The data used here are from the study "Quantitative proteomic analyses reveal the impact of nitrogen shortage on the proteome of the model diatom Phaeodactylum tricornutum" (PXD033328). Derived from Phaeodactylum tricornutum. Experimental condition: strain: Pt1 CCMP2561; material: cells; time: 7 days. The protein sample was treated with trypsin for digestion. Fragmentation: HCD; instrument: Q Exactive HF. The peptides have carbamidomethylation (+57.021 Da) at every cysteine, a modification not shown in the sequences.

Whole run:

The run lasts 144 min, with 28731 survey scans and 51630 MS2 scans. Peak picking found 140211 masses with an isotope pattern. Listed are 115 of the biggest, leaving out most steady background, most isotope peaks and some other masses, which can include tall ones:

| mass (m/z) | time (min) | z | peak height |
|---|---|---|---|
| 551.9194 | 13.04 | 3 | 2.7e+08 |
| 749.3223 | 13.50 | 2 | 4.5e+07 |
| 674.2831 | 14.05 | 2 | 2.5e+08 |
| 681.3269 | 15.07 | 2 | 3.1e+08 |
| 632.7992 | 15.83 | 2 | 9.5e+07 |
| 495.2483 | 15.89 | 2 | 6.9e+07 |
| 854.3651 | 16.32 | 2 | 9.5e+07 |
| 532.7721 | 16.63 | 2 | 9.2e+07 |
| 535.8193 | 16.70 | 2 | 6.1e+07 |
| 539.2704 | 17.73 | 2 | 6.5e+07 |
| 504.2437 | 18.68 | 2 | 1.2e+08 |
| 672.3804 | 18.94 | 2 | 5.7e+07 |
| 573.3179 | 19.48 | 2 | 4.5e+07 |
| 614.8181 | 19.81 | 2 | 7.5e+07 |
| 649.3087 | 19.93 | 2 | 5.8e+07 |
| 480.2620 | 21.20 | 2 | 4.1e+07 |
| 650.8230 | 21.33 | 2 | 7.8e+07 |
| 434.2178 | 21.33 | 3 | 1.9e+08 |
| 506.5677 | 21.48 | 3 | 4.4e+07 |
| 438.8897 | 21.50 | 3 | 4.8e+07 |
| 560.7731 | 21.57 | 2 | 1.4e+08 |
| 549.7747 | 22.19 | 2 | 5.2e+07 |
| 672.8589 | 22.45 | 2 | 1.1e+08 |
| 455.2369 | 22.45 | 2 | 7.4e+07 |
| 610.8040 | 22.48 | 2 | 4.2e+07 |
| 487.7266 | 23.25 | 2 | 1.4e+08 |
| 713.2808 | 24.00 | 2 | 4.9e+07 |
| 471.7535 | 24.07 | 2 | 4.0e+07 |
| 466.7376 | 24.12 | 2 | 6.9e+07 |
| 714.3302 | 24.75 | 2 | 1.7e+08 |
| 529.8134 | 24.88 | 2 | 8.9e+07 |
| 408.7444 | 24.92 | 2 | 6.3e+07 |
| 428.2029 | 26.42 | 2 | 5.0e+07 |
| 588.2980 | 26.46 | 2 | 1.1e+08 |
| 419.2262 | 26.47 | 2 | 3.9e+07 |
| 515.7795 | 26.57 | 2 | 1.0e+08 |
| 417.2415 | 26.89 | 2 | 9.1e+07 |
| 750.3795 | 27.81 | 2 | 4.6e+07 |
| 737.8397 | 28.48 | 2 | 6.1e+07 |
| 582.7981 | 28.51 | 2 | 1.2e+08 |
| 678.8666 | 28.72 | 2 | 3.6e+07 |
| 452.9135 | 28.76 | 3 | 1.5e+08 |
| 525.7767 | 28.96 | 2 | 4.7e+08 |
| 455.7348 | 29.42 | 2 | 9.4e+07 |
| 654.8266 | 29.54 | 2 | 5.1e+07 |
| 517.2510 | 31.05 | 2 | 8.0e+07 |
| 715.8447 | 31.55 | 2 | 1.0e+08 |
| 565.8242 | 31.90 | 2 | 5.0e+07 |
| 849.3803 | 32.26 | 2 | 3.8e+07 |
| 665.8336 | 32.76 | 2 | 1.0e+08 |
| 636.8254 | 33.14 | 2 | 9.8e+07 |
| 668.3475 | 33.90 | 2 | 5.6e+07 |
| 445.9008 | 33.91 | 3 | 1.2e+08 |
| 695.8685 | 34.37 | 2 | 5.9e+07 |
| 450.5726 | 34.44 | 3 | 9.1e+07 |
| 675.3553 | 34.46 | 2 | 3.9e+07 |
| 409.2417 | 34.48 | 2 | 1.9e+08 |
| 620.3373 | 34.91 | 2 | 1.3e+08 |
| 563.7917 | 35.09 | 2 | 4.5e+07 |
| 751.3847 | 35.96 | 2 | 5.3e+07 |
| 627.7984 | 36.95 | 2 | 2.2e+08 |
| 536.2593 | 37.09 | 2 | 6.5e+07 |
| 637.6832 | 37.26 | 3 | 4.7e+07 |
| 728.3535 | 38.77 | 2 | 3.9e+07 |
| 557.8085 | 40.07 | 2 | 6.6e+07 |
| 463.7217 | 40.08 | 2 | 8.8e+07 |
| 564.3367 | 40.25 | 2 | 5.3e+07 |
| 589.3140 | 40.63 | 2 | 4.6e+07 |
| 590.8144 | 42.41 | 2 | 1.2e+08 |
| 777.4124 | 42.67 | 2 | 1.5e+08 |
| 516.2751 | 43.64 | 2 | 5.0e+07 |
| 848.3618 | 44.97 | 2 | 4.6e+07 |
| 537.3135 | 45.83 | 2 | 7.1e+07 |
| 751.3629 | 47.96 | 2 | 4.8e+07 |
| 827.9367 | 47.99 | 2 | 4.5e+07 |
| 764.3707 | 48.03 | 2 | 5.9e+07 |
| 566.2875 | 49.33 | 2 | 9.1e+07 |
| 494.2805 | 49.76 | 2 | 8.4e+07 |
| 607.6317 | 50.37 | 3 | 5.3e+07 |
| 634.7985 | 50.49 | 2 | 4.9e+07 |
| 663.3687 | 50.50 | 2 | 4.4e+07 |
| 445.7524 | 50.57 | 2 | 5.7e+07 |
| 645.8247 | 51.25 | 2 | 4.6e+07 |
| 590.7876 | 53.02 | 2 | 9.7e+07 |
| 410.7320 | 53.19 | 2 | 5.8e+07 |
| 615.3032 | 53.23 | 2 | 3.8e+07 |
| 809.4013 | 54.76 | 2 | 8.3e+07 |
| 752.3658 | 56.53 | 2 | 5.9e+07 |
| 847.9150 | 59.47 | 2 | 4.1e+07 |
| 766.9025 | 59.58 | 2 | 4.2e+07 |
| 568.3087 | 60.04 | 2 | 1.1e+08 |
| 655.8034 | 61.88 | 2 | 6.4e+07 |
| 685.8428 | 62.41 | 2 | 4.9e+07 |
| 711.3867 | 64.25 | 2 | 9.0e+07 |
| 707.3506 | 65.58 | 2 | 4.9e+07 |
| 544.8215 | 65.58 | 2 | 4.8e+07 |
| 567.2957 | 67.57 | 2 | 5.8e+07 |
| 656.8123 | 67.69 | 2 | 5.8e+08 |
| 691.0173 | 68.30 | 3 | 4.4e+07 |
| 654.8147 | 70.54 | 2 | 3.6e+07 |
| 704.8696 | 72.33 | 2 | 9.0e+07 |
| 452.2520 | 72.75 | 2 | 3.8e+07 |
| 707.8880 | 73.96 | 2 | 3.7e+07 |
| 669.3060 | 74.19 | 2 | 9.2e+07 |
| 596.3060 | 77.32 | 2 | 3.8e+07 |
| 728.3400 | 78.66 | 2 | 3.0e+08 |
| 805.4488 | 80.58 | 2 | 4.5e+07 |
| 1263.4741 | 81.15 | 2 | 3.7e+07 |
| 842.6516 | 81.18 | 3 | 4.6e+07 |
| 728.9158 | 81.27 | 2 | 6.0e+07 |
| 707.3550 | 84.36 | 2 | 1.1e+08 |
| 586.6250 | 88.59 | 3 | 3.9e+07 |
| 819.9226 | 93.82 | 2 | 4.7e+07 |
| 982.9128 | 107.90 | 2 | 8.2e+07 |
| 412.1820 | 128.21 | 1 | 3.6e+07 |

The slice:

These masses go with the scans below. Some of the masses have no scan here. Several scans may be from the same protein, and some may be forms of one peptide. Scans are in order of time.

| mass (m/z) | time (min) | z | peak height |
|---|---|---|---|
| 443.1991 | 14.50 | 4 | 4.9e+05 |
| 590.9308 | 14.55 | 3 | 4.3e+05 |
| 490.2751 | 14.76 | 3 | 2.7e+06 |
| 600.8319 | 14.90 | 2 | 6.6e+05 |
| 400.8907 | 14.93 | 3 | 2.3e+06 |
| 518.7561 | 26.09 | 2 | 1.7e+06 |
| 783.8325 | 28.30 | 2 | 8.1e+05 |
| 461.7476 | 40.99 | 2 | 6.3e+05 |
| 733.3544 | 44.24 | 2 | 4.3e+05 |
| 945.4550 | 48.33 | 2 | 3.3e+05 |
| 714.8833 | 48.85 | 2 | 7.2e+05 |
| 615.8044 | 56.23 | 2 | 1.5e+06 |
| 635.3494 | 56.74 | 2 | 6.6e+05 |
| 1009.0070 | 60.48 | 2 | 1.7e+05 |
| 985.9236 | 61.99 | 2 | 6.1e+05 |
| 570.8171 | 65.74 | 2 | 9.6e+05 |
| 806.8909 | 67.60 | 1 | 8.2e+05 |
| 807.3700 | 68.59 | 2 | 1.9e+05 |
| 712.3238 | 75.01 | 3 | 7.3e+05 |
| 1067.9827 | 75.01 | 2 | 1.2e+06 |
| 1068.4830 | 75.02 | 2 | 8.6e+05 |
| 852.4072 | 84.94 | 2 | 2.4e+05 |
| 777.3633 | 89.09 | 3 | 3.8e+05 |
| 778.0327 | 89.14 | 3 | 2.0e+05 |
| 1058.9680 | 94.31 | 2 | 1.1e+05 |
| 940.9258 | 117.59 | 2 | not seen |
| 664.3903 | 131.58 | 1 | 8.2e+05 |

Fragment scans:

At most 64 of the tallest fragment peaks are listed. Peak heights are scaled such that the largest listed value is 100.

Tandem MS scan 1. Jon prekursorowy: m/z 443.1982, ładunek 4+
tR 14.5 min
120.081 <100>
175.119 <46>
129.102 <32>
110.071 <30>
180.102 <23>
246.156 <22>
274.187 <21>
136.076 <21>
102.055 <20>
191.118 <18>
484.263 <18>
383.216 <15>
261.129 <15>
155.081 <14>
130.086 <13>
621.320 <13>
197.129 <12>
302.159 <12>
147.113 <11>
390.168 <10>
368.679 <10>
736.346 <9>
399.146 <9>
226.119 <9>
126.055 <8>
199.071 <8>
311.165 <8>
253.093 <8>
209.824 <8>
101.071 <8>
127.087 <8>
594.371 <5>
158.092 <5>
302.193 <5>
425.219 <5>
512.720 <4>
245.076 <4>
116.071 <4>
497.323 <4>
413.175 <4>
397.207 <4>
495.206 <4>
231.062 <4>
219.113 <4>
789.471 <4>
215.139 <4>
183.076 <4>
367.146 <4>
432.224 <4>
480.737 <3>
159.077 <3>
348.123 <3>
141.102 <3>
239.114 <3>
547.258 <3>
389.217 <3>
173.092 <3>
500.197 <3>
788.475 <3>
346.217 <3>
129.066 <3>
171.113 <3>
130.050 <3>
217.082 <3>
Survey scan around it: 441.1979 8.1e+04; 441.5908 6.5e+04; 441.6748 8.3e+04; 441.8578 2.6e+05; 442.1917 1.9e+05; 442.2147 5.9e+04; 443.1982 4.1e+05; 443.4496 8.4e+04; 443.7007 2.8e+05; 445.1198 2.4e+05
Peak labels:
- 102.055: Imm-E
- 110.071: Imm-H
- 158.092: y1-NH3
- 175.119: y1
- 197.129: b2-CH4SO
- 246.156: y2
- 261.129: b2
- 302.159: y5-H2O²⁺
- 311.165: y5²⁺
- 348.123: internal-M[+15.9949]EA
- 368.679: y6²⁺
- 383.216: y3
- 390.168: b3
- 397.207: b4-CH4SO
- 425.219: y7²⁺
- 480.737: y8-H2O²⁺
- 484.263: y4
- 547.258: y9²⁺
- 621.320: y5
- 736.346: y6
Rank 1: LM[+15.9949]EATDDELDHTHAR, 99%
Protein: Regulatory proteasome non-atpase subunit 1 (RPN1, B7G2F7)

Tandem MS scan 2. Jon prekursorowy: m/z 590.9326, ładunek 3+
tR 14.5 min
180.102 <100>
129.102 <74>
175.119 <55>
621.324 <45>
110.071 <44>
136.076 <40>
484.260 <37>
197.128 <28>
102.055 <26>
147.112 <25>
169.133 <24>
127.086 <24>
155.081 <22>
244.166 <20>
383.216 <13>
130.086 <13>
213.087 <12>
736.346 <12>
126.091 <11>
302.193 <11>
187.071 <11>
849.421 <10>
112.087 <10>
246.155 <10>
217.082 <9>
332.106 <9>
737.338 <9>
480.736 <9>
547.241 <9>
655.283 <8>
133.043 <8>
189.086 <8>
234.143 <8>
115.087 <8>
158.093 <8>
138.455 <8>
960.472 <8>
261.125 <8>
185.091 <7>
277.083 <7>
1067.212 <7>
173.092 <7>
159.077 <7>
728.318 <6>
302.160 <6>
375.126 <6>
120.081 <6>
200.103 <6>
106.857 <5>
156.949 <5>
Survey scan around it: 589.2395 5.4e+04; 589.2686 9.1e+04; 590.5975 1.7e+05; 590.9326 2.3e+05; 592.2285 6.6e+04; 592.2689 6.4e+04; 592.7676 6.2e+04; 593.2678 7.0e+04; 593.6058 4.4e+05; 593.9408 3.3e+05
Peak labels:
- 102.055: Imm-E
- 110.071: Imm-H
- 112.087: Imm-R-NH3
- 158.093: y1-NH3
- 175.119: y1
- 197.128: b2-CH4SO
- 246.155: y2
- 261.125: b2
- 302.160: y5-H2O²⁺
- 332.106: internal-TDD
- 383.216: y3
- 480.736: y8-H2O²⁺
- 484.260: y4
- 621.324: y5
- 655.283: y11²⁺
- 736.346: y6
- 849.421: y7
- 960.472: y8-H2O
Rank 1: LM[+15.9949]EATDDELDHTHAR picked at isotope +1, 99%
Protein: Regulatory proteasome non-atpase subunit 1 (RPN1, B7G2F7)

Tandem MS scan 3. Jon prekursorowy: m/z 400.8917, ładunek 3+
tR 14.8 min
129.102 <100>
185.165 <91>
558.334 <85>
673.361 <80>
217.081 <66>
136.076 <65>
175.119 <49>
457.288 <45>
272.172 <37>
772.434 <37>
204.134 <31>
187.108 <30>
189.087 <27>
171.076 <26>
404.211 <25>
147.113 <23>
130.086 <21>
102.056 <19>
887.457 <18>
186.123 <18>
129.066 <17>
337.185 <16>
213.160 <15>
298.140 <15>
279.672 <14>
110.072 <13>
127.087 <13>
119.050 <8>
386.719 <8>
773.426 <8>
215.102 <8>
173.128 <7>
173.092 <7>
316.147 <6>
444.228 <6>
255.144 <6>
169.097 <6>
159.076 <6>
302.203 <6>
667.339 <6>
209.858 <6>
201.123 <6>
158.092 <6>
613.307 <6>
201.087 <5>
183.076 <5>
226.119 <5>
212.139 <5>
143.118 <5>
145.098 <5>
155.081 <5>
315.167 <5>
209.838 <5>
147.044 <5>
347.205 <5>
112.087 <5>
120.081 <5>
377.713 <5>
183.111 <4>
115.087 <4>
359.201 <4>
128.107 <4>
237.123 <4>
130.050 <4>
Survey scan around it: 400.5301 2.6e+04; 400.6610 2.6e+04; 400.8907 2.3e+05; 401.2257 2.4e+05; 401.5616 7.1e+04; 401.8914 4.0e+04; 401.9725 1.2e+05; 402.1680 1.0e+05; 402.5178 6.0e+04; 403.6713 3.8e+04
Peak labels:
- 112.087: Imm-R-NH3
- 158.092: y1-NH3
- 159.076: internal-TG
- 173.128: internal-VT-CO
- 175.119: y1
- 183.111: internal-VT-H2O
- 185.165: a2
- 186.123: internal-GK
- 187.108: internal-DV-CO
- 189.087: internal-TD-CO
- 201.123: internal-VT
- 213.160: b2
- 215.102: internal-DV
- 217.081: internal-TD
- 255.144: y2-NH3
- 272.172: y2
- 279.672: y5²⁺
- 337.185: y6²⁺
- 377.713: y7-H2O²⁺
- 386.719: y7²⁺
- 444.228: y8²⁺
- 457.288: y4
- 558.334: y5
- 673.361: y6
- 772.434: y7
- 887.457: y8
Rank 1: LVTDVDTGKPR, 99%
Protein: RRM domain-containing protein (PTTT1_LOCUS27986, A0A8J9SY67)

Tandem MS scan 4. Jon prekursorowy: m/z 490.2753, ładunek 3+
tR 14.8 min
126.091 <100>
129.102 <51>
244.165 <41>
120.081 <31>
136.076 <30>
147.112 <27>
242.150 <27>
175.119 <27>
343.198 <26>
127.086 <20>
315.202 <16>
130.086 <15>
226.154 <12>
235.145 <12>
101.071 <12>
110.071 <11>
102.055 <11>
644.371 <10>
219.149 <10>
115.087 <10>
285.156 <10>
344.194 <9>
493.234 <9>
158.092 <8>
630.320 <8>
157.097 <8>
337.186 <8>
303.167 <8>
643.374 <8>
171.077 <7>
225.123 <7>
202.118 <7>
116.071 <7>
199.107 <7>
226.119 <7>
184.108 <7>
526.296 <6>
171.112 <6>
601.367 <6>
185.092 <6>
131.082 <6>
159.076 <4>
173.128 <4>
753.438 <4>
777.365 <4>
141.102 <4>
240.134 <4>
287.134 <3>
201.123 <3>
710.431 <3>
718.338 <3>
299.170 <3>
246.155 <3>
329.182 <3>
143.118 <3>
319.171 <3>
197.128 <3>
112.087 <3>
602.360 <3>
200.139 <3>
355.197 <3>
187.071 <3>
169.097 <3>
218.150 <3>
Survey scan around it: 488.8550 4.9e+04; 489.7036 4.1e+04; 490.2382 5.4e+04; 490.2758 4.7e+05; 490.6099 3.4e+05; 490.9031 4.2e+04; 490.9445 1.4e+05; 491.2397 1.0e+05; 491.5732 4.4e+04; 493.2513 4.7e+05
Peak labels:
- 101.071: Imm-Q
- 102.055: Imm-E
- 129.102: a2
- 130.086: y1-NH3
- 147.112: y1
- 157.097: b2
- 226.154: y2-H2O
- 242.150: y5-NH3²⁺
- 244.165: y2
- 285.156: b3
- 299.170: internal-QAV
Rank 1: VGQAVETVGQAGKPK, 75%; IQQGVTAAKAEQPK, 5%
More than one sequence is compatible with the scan.
Protein: Regulatory proteasome non-atpase subunit 1 (RPN1, B7G2F7), if the peptide is right

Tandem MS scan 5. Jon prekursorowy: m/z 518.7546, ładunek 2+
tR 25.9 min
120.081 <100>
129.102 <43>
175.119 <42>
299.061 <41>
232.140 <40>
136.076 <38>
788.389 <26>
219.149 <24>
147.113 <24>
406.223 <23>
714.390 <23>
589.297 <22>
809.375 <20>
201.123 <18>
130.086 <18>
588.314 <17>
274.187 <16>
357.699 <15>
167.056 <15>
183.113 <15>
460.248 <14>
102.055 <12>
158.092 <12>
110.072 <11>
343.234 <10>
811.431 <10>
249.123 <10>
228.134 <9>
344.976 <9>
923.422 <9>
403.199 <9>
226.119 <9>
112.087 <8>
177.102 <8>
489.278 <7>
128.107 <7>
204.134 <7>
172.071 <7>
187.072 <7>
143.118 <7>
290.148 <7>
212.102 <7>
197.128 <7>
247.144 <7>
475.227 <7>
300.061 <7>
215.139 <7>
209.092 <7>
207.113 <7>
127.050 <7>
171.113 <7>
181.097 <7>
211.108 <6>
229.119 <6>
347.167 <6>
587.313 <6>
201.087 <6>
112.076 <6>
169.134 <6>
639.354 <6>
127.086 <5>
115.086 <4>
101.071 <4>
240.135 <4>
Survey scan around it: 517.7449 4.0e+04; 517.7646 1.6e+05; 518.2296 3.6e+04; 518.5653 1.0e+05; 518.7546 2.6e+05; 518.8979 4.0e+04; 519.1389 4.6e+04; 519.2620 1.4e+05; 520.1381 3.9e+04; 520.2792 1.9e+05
Peak labels:
- 102.055: Imm-E
- 112.087: Imm-R-NH3
- 136.076: Imm-Y
- 158.092: y1-NH3
- 175.119: y1
- 211.108: b2-NH3
- 228.134: b2
- 232.140: y2
- 347.167: y3
- 460.248: y4
- 589.297: y5
- 809.375: y7
- 923.422: y8
Rank 1: LNGYELDGR, 99%
Protein: RRM domain-containing protein (PTTT1_LOCUS54228, A0A8J9SJB2)

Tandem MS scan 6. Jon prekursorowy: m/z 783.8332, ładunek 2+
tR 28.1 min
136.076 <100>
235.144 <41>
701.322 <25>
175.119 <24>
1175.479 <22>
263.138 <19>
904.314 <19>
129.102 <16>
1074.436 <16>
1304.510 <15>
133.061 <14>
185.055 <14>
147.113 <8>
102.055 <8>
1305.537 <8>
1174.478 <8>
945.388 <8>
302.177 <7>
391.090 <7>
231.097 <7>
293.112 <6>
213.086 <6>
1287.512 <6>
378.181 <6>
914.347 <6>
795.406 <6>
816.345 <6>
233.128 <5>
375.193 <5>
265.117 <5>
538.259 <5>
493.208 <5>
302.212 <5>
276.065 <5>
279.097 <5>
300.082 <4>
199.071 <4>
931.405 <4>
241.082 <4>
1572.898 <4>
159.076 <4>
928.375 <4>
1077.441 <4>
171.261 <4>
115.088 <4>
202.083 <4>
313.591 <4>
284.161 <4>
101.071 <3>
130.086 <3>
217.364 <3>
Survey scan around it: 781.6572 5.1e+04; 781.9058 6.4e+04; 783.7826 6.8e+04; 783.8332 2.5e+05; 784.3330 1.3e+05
Peak labels:
- 102.055: Imm-E
- 136.076: Imm-Y
- 175.119: y1
- 213.086: internal-ET-H2O
- 231.097: internal-ET
- 235.144: a2
- 263.138: b2
- 265.117: internal-YE-CO
- 279.097: internal-DY
- 293.112: internal-YE
- 375.193: y3
- 538.259: y4
- 701.322: y5
- 816.345: y6
- 928.375: y7-NH3
- 945.388: y7
- 1074.436: y8
- 1175.479: y9
- 1287.512: y10-NH3
- 1304.510: y10
Rank 1: VYETEEDYYAER, 99%
Protein: 4-hydroxy-3-methylbut-2-en-1-yl diphosphate synthase (ferredoxin), chloroplastic (HDS, B6DX96)

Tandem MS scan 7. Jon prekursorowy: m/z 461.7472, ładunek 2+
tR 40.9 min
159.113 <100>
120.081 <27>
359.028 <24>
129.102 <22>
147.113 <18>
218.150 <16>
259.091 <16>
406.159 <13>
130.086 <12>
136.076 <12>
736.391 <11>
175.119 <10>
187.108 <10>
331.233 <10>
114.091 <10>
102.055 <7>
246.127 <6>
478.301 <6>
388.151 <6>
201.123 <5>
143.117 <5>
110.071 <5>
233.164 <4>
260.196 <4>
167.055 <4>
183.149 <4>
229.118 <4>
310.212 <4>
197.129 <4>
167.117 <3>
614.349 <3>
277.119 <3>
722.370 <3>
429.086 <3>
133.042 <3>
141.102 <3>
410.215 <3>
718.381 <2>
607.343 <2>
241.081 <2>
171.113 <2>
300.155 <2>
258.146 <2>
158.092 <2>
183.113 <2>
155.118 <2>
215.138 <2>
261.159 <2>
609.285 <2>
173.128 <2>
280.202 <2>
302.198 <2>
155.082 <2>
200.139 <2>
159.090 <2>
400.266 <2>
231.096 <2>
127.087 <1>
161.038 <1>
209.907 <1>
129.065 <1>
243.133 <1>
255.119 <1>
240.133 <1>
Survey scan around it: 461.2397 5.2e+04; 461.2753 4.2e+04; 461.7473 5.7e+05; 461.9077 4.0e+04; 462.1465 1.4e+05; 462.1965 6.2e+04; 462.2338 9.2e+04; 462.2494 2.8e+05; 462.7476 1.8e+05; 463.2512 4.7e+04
Peak labels:
- 102.055: Imm-E
- 120.081: Imm-F
- 129.102: y1-H2O
- 130.086: y1-NH3
- 147.113: y1
- 159.113: a2
- 187.108: b2
- 200.139: y2-H2O
- 201.123: y2-NH3
- 218.150: y2
- 229.118: internal-VE
- 231.096: internal-EE-CO
- 233.164: internal-FL-CO
- 241.081: internal-EE-H2O
- 259.091: internal-EE
- 261.159: internal-FL
- 277.119: internal-EF
- 331.233: y3
- 388.151: internal-EEF-H2O
- 406.159: internal-EEF
- 478.301: y4
- 607.343: y5
- 718.381: y6-H2O
- 736.391: y6
Rank 1: SVEEFLAK, 99%
Protein: Trafficking protein particle complex subunit (PTTT1_LOCUS31367, A0A8J9TQN1)

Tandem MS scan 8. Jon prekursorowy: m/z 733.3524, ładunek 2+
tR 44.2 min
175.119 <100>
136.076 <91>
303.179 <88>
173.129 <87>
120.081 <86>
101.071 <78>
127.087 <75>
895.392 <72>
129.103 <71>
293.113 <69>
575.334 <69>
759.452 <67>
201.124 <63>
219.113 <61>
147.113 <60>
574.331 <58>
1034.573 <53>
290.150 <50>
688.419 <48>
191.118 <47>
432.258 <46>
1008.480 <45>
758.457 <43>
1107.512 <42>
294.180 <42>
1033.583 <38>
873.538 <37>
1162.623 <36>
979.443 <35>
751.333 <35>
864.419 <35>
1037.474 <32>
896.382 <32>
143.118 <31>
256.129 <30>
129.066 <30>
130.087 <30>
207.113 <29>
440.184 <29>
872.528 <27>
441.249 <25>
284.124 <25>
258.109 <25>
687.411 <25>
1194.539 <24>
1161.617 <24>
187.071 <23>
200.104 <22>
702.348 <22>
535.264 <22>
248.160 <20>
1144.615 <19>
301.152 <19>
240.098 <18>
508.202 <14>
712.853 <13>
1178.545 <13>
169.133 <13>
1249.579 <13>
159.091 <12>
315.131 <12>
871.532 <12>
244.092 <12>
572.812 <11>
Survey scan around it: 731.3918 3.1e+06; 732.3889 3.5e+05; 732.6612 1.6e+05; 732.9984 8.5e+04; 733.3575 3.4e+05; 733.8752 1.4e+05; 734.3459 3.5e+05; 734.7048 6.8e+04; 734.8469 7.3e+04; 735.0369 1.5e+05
Peak labels:
- 101.071: Imm-Q
- 136.076: Imm-Y
- 173.129: a2
- 175.119: y1
- 201.124: b2
- 240.098: internal-AGE-H2O
- 258.109: internal-AGE
- 303.179: y2
- 315.131: internal-GQE
- 895.392: y7
- 1008.480: y8
- 1194.539: y10
Rank 1: SLAGEIGQEYDQR, 99%
Protein: Regulatory proteasome non-atpase subunit 1 (RPN1, B7G2F7)

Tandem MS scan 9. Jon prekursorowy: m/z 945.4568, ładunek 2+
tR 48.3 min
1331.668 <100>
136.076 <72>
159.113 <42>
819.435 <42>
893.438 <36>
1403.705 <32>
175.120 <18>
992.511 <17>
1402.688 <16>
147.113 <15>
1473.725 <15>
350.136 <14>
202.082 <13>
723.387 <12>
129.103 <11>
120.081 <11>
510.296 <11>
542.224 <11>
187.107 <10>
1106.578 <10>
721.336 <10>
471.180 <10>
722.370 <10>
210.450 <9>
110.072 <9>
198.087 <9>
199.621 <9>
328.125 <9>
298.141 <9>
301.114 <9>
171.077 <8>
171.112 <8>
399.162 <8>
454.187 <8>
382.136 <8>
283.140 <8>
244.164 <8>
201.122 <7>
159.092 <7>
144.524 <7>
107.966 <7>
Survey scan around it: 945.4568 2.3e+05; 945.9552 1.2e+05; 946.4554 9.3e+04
Peak labels:
- 120.081: Imm-F
- 175.120: y1
- 202.082: b2
- 298.141: internal-APE
- 328.125: b4-H2O
- 399.162: b5-H2O
- 471.180: b6-NH3
- 542.224: b7-NH3
- 722.370: y6
- 819.435: y7
- 1331.668: y12
- 1402.688: y13
- 1473.725: y14
Rank 1: NSGSAAAPENATPTGELFR, 90%
Protein: Uncharacterized protein (PTTT1_LOCUS2271, A0A8J9SXK2)

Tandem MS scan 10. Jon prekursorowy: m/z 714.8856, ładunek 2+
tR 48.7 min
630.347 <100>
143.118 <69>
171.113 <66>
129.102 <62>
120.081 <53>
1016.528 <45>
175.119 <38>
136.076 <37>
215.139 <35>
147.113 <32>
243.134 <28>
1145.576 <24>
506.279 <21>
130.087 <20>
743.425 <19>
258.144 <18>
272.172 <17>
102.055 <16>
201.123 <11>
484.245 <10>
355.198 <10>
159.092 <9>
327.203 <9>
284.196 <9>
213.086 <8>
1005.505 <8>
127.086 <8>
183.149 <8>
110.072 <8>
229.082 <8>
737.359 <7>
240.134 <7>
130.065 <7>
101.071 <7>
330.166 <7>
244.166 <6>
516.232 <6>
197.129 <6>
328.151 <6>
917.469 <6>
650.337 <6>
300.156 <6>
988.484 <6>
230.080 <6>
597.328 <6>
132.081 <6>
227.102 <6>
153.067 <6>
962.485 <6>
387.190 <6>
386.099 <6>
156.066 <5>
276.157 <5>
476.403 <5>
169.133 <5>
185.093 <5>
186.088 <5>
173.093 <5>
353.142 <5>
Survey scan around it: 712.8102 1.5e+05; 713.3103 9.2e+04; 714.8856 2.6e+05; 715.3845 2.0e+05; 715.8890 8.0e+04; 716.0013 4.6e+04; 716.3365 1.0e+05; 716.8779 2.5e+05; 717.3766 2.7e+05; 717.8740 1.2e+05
Peak labels:
- 102.055: Imm-E
- 129.102: y1-H2O
- 130.087: y1-NH3
- 143.118: a2
- 147.113: y1
- 171.113: b2
- 185.093: internal-PS
- 215.139: internal-LE-CO
- 243.134: internal-LE
- 258.144: y2-H2O
- 276.157: y2
- 284.196: b3
- 300.156: internal-LEG
- 330.166: internal-SEL
- 355.198: internal-LPSG
- 387.190: internal-LEGS
- 484.245: internal-PSGIE
- 630.347: y6
- 743.425: y7
- 1016.528: y10
- 1145.576: y11
Rank 1: AVLEGSELPSGIEK, 99%
Protein: Uncharacterized protein (PTTT1_LOCUS22937, A0A8J9SLY0)

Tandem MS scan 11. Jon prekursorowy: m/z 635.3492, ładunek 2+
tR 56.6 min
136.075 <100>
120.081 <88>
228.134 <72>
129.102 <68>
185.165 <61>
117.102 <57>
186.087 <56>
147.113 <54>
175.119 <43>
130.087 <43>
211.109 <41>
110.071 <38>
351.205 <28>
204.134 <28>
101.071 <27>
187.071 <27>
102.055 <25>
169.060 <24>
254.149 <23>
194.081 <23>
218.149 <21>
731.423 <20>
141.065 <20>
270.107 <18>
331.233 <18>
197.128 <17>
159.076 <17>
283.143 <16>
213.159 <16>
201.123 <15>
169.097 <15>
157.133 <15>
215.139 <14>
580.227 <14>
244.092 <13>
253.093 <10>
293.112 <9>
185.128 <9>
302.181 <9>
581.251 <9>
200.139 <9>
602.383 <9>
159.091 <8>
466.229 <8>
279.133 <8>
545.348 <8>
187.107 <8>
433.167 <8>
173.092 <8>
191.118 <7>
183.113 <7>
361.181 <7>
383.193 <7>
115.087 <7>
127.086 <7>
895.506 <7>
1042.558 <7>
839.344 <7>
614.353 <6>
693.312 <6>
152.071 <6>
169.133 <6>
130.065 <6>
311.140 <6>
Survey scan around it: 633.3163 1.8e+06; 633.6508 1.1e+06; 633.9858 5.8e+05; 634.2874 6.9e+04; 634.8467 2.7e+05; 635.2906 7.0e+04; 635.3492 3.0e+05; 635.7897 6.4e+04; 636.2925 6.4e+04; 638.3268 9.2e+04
Peak labels:
- 101.071: Imm-Q
- 102.055: Imm-E
- 120.081: Imm-F
- 129.102: y1-H2O
- 130.087: y1-NH3
- 136.075: Imm-Y
- 147.113: y1
- 200.139: a2
- 201.123: y2-NH3
- 211.109: b2-NH3
- 218.149: y2
- 228.134: b2
- 331.233: y3
- 602.383: y6
- 731.423: y7
Rank 1: VQFYEGTIIAK picked at isotope +1, 99%
Protein: Large ribosomal subunit protein bL19c (rpl19, A0T0C7)

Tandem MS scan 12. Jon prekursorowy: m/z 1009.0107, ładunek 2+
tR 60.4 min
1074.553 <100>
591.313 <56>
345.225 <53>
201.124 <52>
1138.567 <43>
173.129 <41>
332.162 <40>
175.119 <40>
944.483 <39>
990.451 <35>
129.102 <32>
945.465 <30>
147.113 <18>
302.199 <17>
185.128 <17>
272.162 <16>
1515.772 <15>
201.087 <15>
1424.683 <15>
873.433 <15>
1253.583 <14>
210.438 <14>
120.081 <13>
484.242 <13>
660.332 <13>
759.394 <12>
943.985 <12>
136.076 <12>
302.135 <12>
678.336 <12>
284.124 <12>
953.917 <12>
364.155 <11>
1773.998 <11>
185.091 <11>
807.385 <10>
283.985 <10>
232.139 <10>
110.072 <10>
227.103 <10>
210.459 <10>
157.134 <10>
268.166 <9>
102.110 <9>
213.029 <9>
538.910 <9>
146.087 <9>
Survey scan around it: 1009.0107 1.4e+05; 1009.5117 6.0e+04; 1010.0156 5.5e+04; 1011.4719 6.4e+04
Peak labels:
- 120.081: Imm-F
- 129.102: y1-H2O
- 147.113: y1
- 173.129: a2
- 201.124: b2
- 268.166: internal-PGI
- 272.162: b3
- 284.124: internal-AET-H2O
- 302.135: internal-AET
- 484.242: b5-H2O
- 591.313: y5
- 660.332: y6-H2O
- 807.385: y7
- 873.433: y17²⁺
- 1074.553: y10
- 1515.772: y15
Rank 1: TVAETPSTGVPGIESPAFEK, 90%
Protein: Uncharacterized protein (PHATRDRAFT_50191, B7GD91)
Probable co-eluting peptide: AIM[+15.9949]LM[+15.9949]GLDGHANVAEDIGR (2+, m/z 1007.98): y1 175.119, b2 185.128, y2 232.139, b3 332.162, y3 345.225, y9 944.483, y11 1138.567, y12 1253.583

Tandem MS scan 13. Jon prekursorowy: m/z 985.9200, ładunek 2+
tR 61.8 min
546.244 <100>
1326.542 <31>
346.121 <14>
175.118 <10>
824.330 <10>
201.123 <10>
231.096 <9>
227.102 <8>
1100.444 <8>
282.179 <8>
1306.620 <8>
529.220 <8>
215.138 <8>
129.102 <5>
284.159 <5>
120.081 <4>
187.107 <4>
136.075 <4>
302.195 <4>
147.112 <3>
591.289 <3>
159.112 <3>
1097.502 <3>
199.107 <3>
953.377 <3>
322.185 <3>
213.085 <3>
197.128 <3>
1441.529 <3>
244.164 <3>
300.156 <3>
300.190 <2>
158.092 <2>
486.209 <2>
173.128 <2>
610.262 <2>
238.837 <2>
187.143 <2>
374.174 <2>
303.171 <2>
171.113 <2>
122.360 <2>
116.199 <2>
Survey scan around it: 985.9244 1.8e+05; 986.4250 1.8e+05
Peak labels:
- 120.081: Imm-F
- 136.075: Imm-Y
- 158.092: y1-NH3
- 159.112: a2
- 173.128: internal-SL-CO
- 175.118: y1
- 187.107: b2
- 187.143: internal-LT-CO
- 197.128: internal-LT-H2O
- 199.107: internal-PE-CO
- 201.123: internal-SL
- 213.085: internal-DP
- 215.138: internal-LT
- 227.102: internal-PE
- 231.096: internal-TE
- 282.179: b3-H2O
- 300.190: b3
- 346.121: internal-TED
- 529.220: y4-NH3
- 546.244: y4
- 824.330: y6
- 953.377: y7
- 1100.444: y8
- 1326.542: y10
Rank 1: VSLTEDPEFEYDPCNR, 90%
Protein: 4-hydroxy-3-methylbut-2-en-1-yl diphosphate synthase (ferredoxin), chloroplastic (HDS, B6DX96)

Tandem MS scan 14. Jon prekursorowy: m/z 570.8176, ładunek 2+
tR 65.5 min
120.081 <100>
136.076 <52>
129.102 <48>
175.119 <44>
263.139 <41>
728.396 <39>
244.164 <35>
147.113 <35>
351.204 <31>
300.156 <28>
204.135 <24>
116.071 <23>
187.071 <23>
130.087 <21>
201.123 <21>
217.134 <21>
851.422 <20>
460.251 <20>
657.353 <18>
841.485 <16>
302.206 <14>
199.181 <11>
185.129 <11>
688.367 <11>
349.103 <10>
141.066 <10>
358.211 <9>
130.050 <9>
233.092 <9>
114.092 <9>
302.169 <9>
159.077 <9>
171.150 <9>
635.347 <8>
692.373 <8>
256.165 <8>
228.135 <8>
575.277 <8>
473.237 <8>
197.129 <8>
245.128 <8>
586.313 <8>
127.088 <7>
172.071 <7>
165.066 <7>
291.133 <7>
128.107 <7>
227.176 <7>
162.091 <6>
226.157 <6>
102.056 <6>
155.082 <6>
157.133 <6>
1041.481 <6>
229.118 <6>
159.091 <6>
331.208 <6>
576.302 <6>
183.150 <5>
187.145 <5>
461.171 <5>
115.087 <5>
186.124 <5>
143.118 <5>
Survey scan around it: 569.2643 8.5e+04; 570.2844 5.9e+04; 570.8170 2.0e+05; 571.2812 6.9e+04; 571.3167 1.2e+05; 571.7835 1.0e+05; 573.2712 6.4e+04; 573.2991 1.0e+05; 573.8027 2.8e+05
Peak labels:
- 129.102: y1-H2O
- 130.087: y1-NH3
- 147.113: y1
- 159.077: a2
- 187.071: b2
- 226.157: y2-H2O
- 244.164: y2
- 256.165: internal-LAA
- 300.156: b3
- 358.211: y3
- 473.237: y4
- 586.313: y5
- 657.353: y6
- 728.396: y7
- 841.485: y8
Rank 1: ADILAALDNPK, 99%
Protein: Rhodanese domain-containing protein (PTTT1_LOCUS23028, A0A8J9TCS5)

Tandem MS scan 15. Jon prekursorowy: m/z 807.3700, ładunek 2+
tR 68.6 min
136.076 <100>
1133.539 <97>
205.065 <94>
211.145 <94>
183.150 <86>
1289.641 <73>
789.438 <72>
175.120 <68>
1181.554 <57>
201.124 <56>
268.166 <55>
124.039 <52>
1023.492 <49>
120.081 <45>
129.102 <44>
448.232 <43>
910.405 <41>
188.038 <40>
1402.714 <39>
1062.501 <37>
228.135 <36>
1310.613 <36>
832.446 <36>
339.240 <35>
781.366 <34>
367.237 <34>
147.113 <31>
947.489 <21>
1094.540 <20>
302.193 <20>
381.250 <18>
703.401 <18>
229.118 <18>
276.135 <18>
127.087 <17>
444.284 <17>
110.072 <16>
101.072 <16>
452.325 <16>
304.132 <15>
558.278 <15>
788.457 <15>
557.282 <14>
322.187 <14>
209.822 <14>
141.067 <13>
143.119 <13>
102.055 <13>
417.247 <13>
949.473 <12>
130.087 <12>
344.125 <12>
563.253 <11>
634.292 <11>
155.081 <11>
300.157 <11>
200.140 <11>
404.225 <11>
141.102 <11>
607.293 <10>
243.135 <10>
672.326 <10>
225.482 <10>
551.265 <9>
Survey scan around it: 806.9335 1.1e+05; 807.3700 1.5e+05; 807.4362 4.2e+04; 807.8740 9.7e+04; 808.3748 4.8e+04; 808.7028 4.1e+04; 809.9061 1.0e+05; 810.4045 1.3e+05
Peak labels:
- 102.055: Imm-E
- 120.081: Imm-F
- 141.067: b2-CH4SO
- 175.120: y1
- 205.065: b2
- 276.135: a3
- 300.157: internal-ADI
- 304.132: b3
- 448.232: y3
- 563.253: y4
- 634.292: y5
- 781.366: y6
- 910.405: y7
- 1023.492: y8
- 1094.540: y9
- 1181.554: y10
- 1310.613: y11
Rank 1: GM[+15.9949]VESAIEFADICR, 99%
Protein: 4-hydroxy-3-methylbut-2-en-1-yl diphosphate synthase (ferredoxin), chloroplastic (HDS, B6DX96)
Probable co-eluting peptide: LPLGVADDESVLGTAR (2+, m/z 806.93): b2 211.145, b4 381.250, y4 404.225, y8 832.446, y10 1062.501, y11 1133.539, y14 1402.714

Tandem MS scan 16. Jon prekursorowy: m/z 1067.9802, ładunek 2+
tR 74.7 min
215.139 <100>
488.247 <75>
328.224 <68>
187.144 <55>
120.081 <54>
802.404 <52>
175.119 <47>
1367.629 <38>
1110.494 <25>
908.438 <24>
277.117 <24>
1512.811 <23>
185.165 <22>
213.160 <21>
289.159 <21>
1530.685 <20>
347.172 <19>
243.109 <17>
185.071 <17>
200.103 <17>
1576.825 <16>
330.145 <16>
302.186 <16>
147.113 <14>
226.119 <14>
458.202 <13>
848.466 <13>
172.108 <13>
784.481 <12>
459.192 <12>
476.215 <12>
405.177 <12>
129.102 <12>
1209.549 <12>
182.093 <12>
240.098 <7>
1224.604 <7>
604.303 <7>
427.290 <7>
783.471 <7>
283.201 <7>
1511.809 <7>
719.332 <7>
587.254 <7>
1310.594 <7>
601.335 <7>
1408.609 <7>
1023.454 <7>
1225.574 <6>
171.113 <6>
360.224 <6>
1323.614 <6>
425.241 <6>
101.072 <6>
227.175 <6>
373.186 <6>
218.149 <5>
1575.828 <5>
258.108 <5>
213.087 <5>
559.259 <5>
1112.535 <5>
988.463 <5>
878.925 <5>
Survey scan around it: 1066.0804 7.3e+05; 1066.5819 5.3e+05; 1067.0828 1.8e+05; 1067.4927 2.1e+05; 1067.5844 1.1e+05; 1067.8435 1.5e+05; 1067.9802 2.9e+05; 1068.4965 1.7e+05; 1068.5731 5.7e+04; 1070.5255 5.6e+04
Peak labels:
- 101.072: a1
- 120.081: Imm-F
- 172.108: a2
- 175.119: y1
- 182.093: b2-H2O
- 200.103: b2
- 240.098: internal-EQ-H2O
- 258.108: internal-EQ
- 277.117: internal-FE
- 330.145: b3-NH3
- 347.172: b3
- 373.186: y3-H2O
- 405.177: internal-FEQ
- 458.202: b4-H2O
- 459.192: b4-NH3
- 476.215: b4
- 488.247: y4
- 587.254: b5-NH3
- 601.335: y5
- 908.438: y7
- 1023.454: y8
- 1110.494: y9
- 1209.549: y10
- 1310.594: y11
- 1367.629: y12
- 1530.685: y13
Rank 1: QAFEQYGTVSDCFLPTDR picked at isotope +1, 98%
Protein: RRM domain-containing protein (PTTT1_LOCUS54228, A0A8J9SJB2)

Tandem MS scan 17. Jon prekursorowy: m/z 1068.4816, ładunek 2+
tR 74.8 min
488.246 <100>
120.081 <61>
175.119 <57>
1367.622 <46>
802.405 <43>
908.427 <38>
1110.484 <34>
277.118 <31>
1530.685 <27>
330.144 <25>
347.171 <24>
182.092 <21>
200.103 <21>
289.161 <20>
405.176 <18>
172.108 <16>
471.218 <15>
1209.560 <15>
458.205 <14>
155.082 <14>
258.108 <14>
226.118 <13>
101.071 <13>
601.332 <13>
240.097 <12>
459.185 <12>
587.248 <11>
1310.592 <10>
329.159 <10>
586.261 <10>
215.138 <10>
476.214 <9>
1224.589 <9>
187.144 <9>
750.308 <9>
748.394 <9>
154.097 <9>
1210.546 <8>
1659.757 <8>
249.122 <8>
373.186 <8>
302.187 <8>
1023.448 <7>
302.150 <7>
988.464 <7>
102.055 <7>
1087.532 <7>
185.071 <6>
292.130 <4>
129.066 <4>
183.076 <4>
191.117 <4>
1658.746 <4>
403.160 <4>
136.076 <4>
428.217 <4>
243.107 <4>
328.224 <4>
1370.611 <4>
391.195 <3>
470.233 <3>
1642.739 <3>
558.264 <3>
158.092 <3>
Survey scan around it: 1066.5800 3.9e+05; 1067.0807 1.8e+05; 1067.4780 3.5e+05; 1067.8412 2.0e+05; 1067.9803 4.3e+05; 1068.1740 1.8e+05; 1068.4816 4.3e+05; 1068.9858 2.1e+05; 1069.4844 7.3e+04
Peak labels:
- 101.071: a1
- 102.055: Imm-E
- 120.081: Imm-F
- 136.076: Imm-Y
- 158.092: y1-NH3
- 172.108: a2
- 175.119: y1
- 182.092: b2-H2O
- 183.076: b2-NH3
- 200.103: b2
- 240.097: internal-EQ-H2O
- 249.122: internal-FE-CO
- 258.108: internal-EQ
- 277.118: internal-FE
- 292.130: internal-QY
- 329.159: b3-H2O
- 330.144: b3-NH3
- 347.171: b3
- 373.186: y3-H2O
- 391.195: y3
- 405.176: internal-FEQ
- 458.205: b4-H2O
- 459.185: b4-NH3
- 470.233: y4-H2O
- 471.218: y4-NH3
- 476.214: b4
- 488.246: y4
- 586.261: b5-H2O
- 587.248: b5-NH3
- 601.332: y5
- 748.394: y6
- 750.308: b6-NH3
- 908.427: y7
- 1023.448: y8
- 1110.484: y9
- 1209.560: y10
- 1310.592: y11
- 1367.622: y12
- 1530.685: y13
- 1658.746: y14
- 1659.757: y14 13C
Rank 1: QAFEQYGTVSDCFLPTDR picked at isotope +2, 99%
Protein: RRM domain-containing protein (PTTT1_LOCUS54228, A0A8J9SJB2)

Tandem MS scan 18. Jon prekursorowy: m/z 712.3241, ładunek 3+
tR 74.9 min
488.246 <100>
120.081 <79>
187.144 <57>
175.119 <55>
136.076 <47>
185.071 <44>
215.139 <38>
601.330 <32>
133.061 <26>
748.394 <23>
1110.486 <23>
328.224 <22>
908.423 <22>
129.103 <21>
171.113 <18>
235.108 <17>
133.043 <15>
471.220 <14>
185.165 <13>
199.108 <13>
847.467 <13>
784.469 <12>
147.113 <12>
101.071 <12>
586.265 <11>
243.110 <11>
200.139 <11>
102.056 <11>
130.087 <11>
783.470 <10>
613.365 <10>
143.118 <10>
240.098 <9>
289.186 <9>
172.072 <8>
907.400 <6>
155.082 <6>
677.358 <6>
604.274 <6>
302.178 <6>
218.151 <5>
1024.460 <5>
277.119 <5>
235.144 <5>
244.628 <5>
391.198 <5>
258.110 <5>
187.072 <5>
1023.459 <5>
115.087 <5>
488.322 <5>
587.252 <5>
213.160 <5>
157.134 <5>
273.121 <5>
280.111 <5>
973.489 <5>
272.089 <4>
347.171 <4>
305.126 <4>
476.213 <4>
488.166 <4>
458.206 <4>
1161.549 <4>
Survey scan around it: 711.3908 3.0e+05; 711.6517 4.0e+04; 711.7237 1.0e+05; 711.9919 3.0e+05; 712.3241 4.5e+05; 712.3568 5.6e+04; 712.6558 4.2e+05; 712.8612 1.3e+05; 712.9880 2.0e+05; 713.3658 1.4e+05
Peak labels:
- 101.071: a1
- 102.056: Imm-E
- 120.081: Imm-F
- 133.043: Imm-C(cam)
- 136.076: Imm-Y
- 171.113: internal-PT-CO
- 175.119: y1
- 199.108: internal-PT
- 240.098: internal-EQ-H2O
- 244.628: y4²⁺
- 258.110: internal-EQ
- 273.121: y2-NH3
- 277.119: internal-FE
- 347.171: b3
- 391.198: y3
- 458.206: b4-H2O
- 471.220: y4-NH3
- 476.213: b4
- 488.246: y4
- 586.265: b5-H2O
- 587.252: b5-NH3
- 601.330: y5
- 604.274: b5
- 748.394: y6
- 907.400: b8-H2O
- 908.423: y7
- 1023.459: y8
- 1024.460: b9
- 1110.486: y9
Rank 1: QAFEQYGTVSDCFLPTDR picked at isotope +1, 99%
Protein: RRM domain-containing protein (PTTT1_LOCUS54228, A0A8J9SJB2)

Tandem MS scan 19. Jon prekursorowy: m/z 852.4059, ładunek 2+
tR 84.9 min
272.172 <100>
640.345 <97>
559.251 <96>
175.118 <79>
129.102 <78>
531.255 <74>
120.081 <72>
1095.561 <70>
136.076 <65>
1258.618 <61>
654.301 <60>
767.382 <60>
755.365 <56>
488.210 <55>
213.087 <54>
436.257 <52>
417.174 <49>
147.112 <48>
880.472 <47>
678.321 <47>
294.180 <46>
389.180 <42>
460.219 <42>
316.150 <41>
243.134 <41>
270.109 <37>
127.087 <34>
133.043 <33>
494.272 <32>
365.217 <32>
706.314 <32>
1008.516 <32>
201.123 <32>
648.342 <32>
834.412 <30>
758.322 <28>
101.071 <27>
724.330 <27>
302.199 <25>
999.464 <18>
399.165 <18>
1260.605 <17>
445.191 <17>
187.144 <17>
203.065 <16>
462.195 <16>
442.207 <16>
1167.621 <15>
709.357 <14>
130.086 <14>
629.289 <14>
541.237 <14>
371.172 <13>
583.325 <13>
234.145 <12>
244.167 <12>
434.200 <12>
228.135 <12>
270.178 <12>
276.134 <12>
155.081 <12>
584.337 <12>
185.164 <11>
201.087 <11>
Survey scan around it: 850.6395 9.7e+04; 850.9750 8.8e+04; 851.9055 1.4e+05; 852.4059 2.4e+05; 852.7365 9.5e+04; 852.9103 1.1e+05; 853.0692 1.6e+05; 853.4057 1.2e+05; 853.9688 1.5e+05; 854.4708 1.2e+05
Peak labels:
- 101.071: Imm-Q
- 133.043: Imm-C(cam)
- 136.076: Imm-Y
- 175.118: y1
- 203.065: b2
- 316.150: b3
- 445.191: b4
- 494.272: y4
- 654.301: y5
- 767.382: y6
- 880.472: y7
- 1008.516: y8
- 1095.561: y9
- 1258.618: y10
Rank 1: SDLEYSQLLCGYVR picked at isotope +1, 99%
Protein: Trafficking protein particle complex subunit (PTTT1_LOCUS31367, A0A8J9TQN1)

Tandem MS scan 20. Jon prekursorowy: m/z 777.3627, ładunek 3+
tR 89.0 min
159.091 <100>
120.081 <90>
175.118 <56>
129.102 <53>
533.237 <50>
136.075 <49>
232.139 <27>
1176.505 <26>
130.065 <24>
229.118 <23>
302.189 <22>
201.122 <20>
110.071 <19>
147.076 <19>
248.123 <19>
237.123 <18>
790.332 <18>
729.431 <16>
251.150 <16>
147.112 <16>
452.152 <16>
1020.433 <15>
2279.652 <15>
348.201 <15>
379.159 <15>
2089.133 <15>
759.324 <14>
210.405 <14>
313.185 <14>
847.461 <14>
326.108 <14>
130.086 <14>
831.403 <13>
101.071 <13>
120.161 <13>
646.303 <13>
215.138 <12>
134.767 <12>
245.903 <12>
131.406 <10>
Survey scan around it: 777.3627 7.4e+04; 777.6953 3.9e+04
Peak labels:
- 110.071: Imm-H
- 136.075: Imm-Y
- 159.091: Imm-W
- 175.118: y1
- 201.122: a2
- 229.118: b2
- 232.139: y2
- 251.150: internal-LH
- 348.201: internal-PLH
- 533.237: y5
- 790.332: b6
- 1020.433: y10
- 1176.505: y12
Rank 1: LDWDYPLHLGVTEAGEGEDGR picked at isotope +1, 90%
Protein: 4-hydroxy-3-methylbut-2-en-1-yl diphosphate synthase (ferredoxin), chloroplastic (HDS, B6DX96)

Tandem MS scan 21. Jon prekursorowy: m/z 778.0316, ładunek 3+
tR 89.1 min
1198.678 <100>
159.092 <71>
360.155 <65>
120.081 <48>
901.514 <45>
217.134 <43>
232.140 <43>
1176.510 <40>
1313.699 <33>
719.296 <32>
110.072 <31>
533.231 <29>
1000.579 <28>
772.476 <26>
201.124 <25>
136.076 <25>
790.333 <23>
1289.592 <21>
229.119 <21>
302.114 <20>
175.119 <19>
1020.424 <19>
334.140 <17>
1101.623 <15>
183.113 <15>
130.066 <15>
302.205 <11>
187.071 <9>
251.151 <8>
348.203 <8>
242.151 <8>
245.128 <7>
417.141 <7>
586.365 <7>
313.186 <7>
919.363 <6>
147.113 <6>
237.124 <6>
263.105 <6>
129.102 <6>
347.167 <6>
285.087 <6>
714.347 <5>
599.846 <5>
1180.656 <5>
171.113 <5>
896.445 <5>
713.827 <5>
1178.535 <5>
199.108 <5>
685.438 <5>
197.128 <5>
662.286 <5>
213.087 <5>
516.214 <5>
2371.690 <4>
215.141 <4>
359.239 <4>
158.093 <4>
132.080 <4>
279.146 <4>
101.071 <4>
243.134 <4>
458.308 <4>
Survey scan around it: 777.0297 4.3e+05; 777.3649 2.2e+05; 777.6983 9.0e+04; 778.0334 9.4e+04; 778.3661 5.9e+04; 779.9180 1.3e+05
Peak labels:
- 110.072: Imm-H
- 136.076: Imm-Y
- 158.093: y1-NH3
- 159.092: Imm-W
- 171.113: internal-LG
- 175.119: y1
- 187.071: internal-GE
- 201.124: a2
- 229.119: b2
- 232.140: y2
- 251.151: internal-LH
- 302.114: internal-DW
- 347.167: y3
- 348.203: internal-PLH
- 360.155: y7²⁺
- 417.141: internal-DWD
- 516.214: y5-NH3
- 533.231: y5
- 713.827: y14²⁺
- 719.296: y7
- 790.333: b6
- 919.363: y9
- 1020.424: y10
- 1176.510: y12
- 1289.592: y13
Rank 1: LDWDYPLHLGVTEAGEGEDGR picked at isotope +3, 99%
Protein: 4-hydroxy-3-methylbut-2-en-1-yl diphosphate synthase (ferredoxin), chloroplastic (HDS, B6DX96)

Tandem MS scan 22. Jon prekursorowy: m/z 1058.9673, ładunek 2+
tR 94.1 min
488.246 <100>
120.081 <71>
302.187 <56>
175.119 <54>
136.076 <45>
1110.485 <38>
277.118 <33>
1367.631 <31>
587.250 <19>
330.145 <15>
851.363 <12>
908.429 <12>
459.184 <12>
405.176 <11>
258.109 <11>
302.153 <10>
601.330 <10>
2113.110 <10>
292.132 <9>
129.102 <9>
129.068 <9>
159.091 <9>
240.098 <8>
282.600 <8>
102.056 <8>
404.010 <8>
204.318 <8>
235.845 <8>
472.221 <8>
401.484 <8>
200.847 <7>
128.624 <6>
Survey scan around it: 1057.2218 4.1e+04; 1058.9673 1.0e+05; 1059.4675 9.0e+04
Peak labels:
- 102.056: Imm-E
- 120.081: Imm-F
- 136.076: Imm-Y
- 175.119: y1
- 240.098: internal-EQ-H2O
- 258.109: internal-EQ
- 277.118: internal-FE
- 292.132: internal-QY
- 302.153: a3
- 330.145: b3
- 405.176: internal-FEQ
- 459.184: b4
- 488.246: y4
- 587.250: b5
- 601.330: y5
- 908.429: y7
- 1110.485: y9
- 1367.631: y12
Rank 1: [-17.0265]-QAFEQYGTVSDCFLPTDR, 99%
Protein: RRM domain-containing protein (PTTT1_LOCUS54228, A0A8J9SJB2)

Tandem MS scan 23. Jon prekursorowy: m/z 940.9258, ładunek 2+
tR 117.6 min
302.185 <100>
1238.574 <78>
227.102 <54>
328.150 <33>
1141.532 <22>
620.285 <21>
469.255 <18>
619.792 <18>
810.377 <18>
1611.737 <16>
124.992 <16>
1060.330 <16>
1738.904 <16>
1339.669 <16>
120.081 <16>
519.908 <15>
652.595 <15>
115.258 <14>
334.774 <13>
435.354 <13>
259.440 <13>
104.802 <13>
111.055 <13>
Peak labels:
- 120.081: Imm-F
- 328.150: internal-PET
- 469.255: y3
- 619.792: y10²⁺
- 810.377: y6
- 1141.532: y9
- 1238.574: y10
Rank 1: EWPETPPFSPEDFFR, 90%
Protein: Methyltransferase type 11 domain-containing protein (PHATRDRAFT_14191, B7G4C3)

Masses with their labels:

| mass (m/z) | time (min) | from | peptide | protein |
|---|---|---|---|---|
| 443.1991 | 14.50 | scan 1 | LM[+15.9949]EATDDELDHTHAR | RPN1 |
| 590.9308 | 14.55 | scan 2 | LM[+15.9949]EATDDELDHTHAR picked at isotope +1 | RPN1 |
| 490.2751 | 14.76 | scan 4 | VGQAVETVGQAGKPK (uncertain) | RPN1, if the peptide is right |
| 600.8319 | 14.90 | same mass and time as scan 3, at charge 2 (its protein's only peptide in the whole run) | LVTDVDTGKPR | RRM domain-containing protein (A0A8J9SY67) (rests on one peptide) |
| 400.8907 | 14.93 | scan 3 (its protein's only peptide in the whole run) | LVTDVDTGKPR | RRM domain-containing protein (A0A8J9SY67) (rests on one peptide) |
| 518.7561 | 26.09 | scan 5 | LNGYELDGR | RRM domain-containing protein (A0A8J9SJB2) |
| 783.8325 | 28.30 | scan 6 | VYETEEDYYAER | HDS |
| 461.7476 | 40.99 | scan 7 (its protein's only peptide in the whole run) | SVEEFLAK | Trafficking protein particle complex subunit (A0A8J9TQN1) (rests on one peptide) |
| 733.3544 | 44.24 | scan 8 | SLAGEIGQEYDQR | RPN1 |
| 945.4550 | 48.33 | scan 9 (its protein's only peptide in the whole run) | NSGSAAAPENATPTGELFR | Uncharacterized protein (A0A8J9SXK2) (rests on one peptide) |
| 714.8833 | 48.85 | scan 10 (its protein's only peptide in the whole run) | AVLEGSELPSGIEK | Uncharacterized protein (A0A8J9SLY0) (rests on one peptide) |
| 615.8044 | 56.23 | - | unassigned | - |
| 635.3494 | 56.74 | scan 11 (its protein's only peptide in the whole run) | VQFYEGTIIAK picked at isotope +1 | rpl19 (rests on one peptide) |
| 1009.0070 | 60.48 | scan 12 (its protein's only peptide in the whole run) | TVAETPSTGVPGIESPAFEK | Uncharacterized protein (B7GD91) (rests on one peptide) |
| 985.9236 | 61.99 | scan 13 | VSLTEDPEFEYDPCNR | HDS |
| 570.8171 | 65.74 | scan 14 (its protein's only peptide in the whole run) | ADILAALDNPK | Rhodanese domain-containing protein (A0A8J9TCS5) (rests on one peptide) |
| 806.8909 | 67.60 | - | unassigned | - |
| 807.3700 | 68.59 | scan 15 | GM[+15.9949]VESAIEFADICR | HDS |
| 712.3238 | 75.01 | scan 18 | QAFEQYGTVSDCFLPTDR picked at isotope +1 | RRM domain-containing protein (A0A8J9SJB2) |
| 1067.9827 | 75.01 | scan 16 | QAFEQYGTVSDCFLPTDR picked at isotope +1 | RRM domain-containing protein (A0A8J9SJB2) |
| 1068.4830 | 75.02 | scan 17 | QAFEQYGTVSDCFLPTDR picked at isotope +2 | RRM domain-containing protein (A0A8J9SJB2) |
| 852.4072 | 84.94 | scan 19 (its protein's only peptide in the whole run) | SDLEYSQLLCGYVR picked at isotope +1 | Trafficking protein particle complex subunit (A0A8J9TQN1) (rests on one peptide) |
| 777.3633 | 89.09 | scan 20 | LDWDYPLHLGVTEAGEGEDGR picked at isotope +1 | HDS |
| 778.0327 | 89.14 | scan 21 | LDWDYPLHLGVTEAGEGEDGR picked at isotope +3 | HDS |
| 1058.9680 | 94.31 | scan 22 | [-17.0265]-QAFEQYGTVSDCFLPTDR | RRM domain-containing protein (A0A8J9SJB2) |
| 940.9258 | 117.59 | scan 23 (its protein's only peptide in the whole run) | EWPETPPFSPEDFFR | Methyltransferase type 11 domain-containing protein (B7G4C3) (rests on one peptide) |
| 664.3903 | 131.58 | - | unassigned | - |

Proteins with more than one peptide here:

- Scans 1, 2 and 8: 2 peptides of Regulatory proteasome non-atpase subunit 1 (RPN1, B7G2F7). These scans cover residues 171-183 and 569-583 of its 916 residues. Scan 4 may belong here too.
- Scans 5, 16, 17, 18 and 22: 2 peptides of RRM domain-containing protein (PTTT1_LOCUS54228, A0A8J9SJB2). These scans cover residues 17-34 and 59-67 of its 77 residues.
- Scans 6, 13, 15, 20 and 21: 4 peptides of 4-hydroxy-3-methylbut-2-en-1-yl diphosphate synthase (ferredoxin), chloroplastic (HDS, B6DX96). These scans cover residues 198-209, 253-266, 299-319 and 340-355 of its 757 residues.
- Scans 7 and 19: 2 peptides of Trafficking protein particle complex subunit (PTTT1_LOCUS31367, A0A8J9TQN1). These scans cover residues 63-70 and 135-148 of its 194 residues.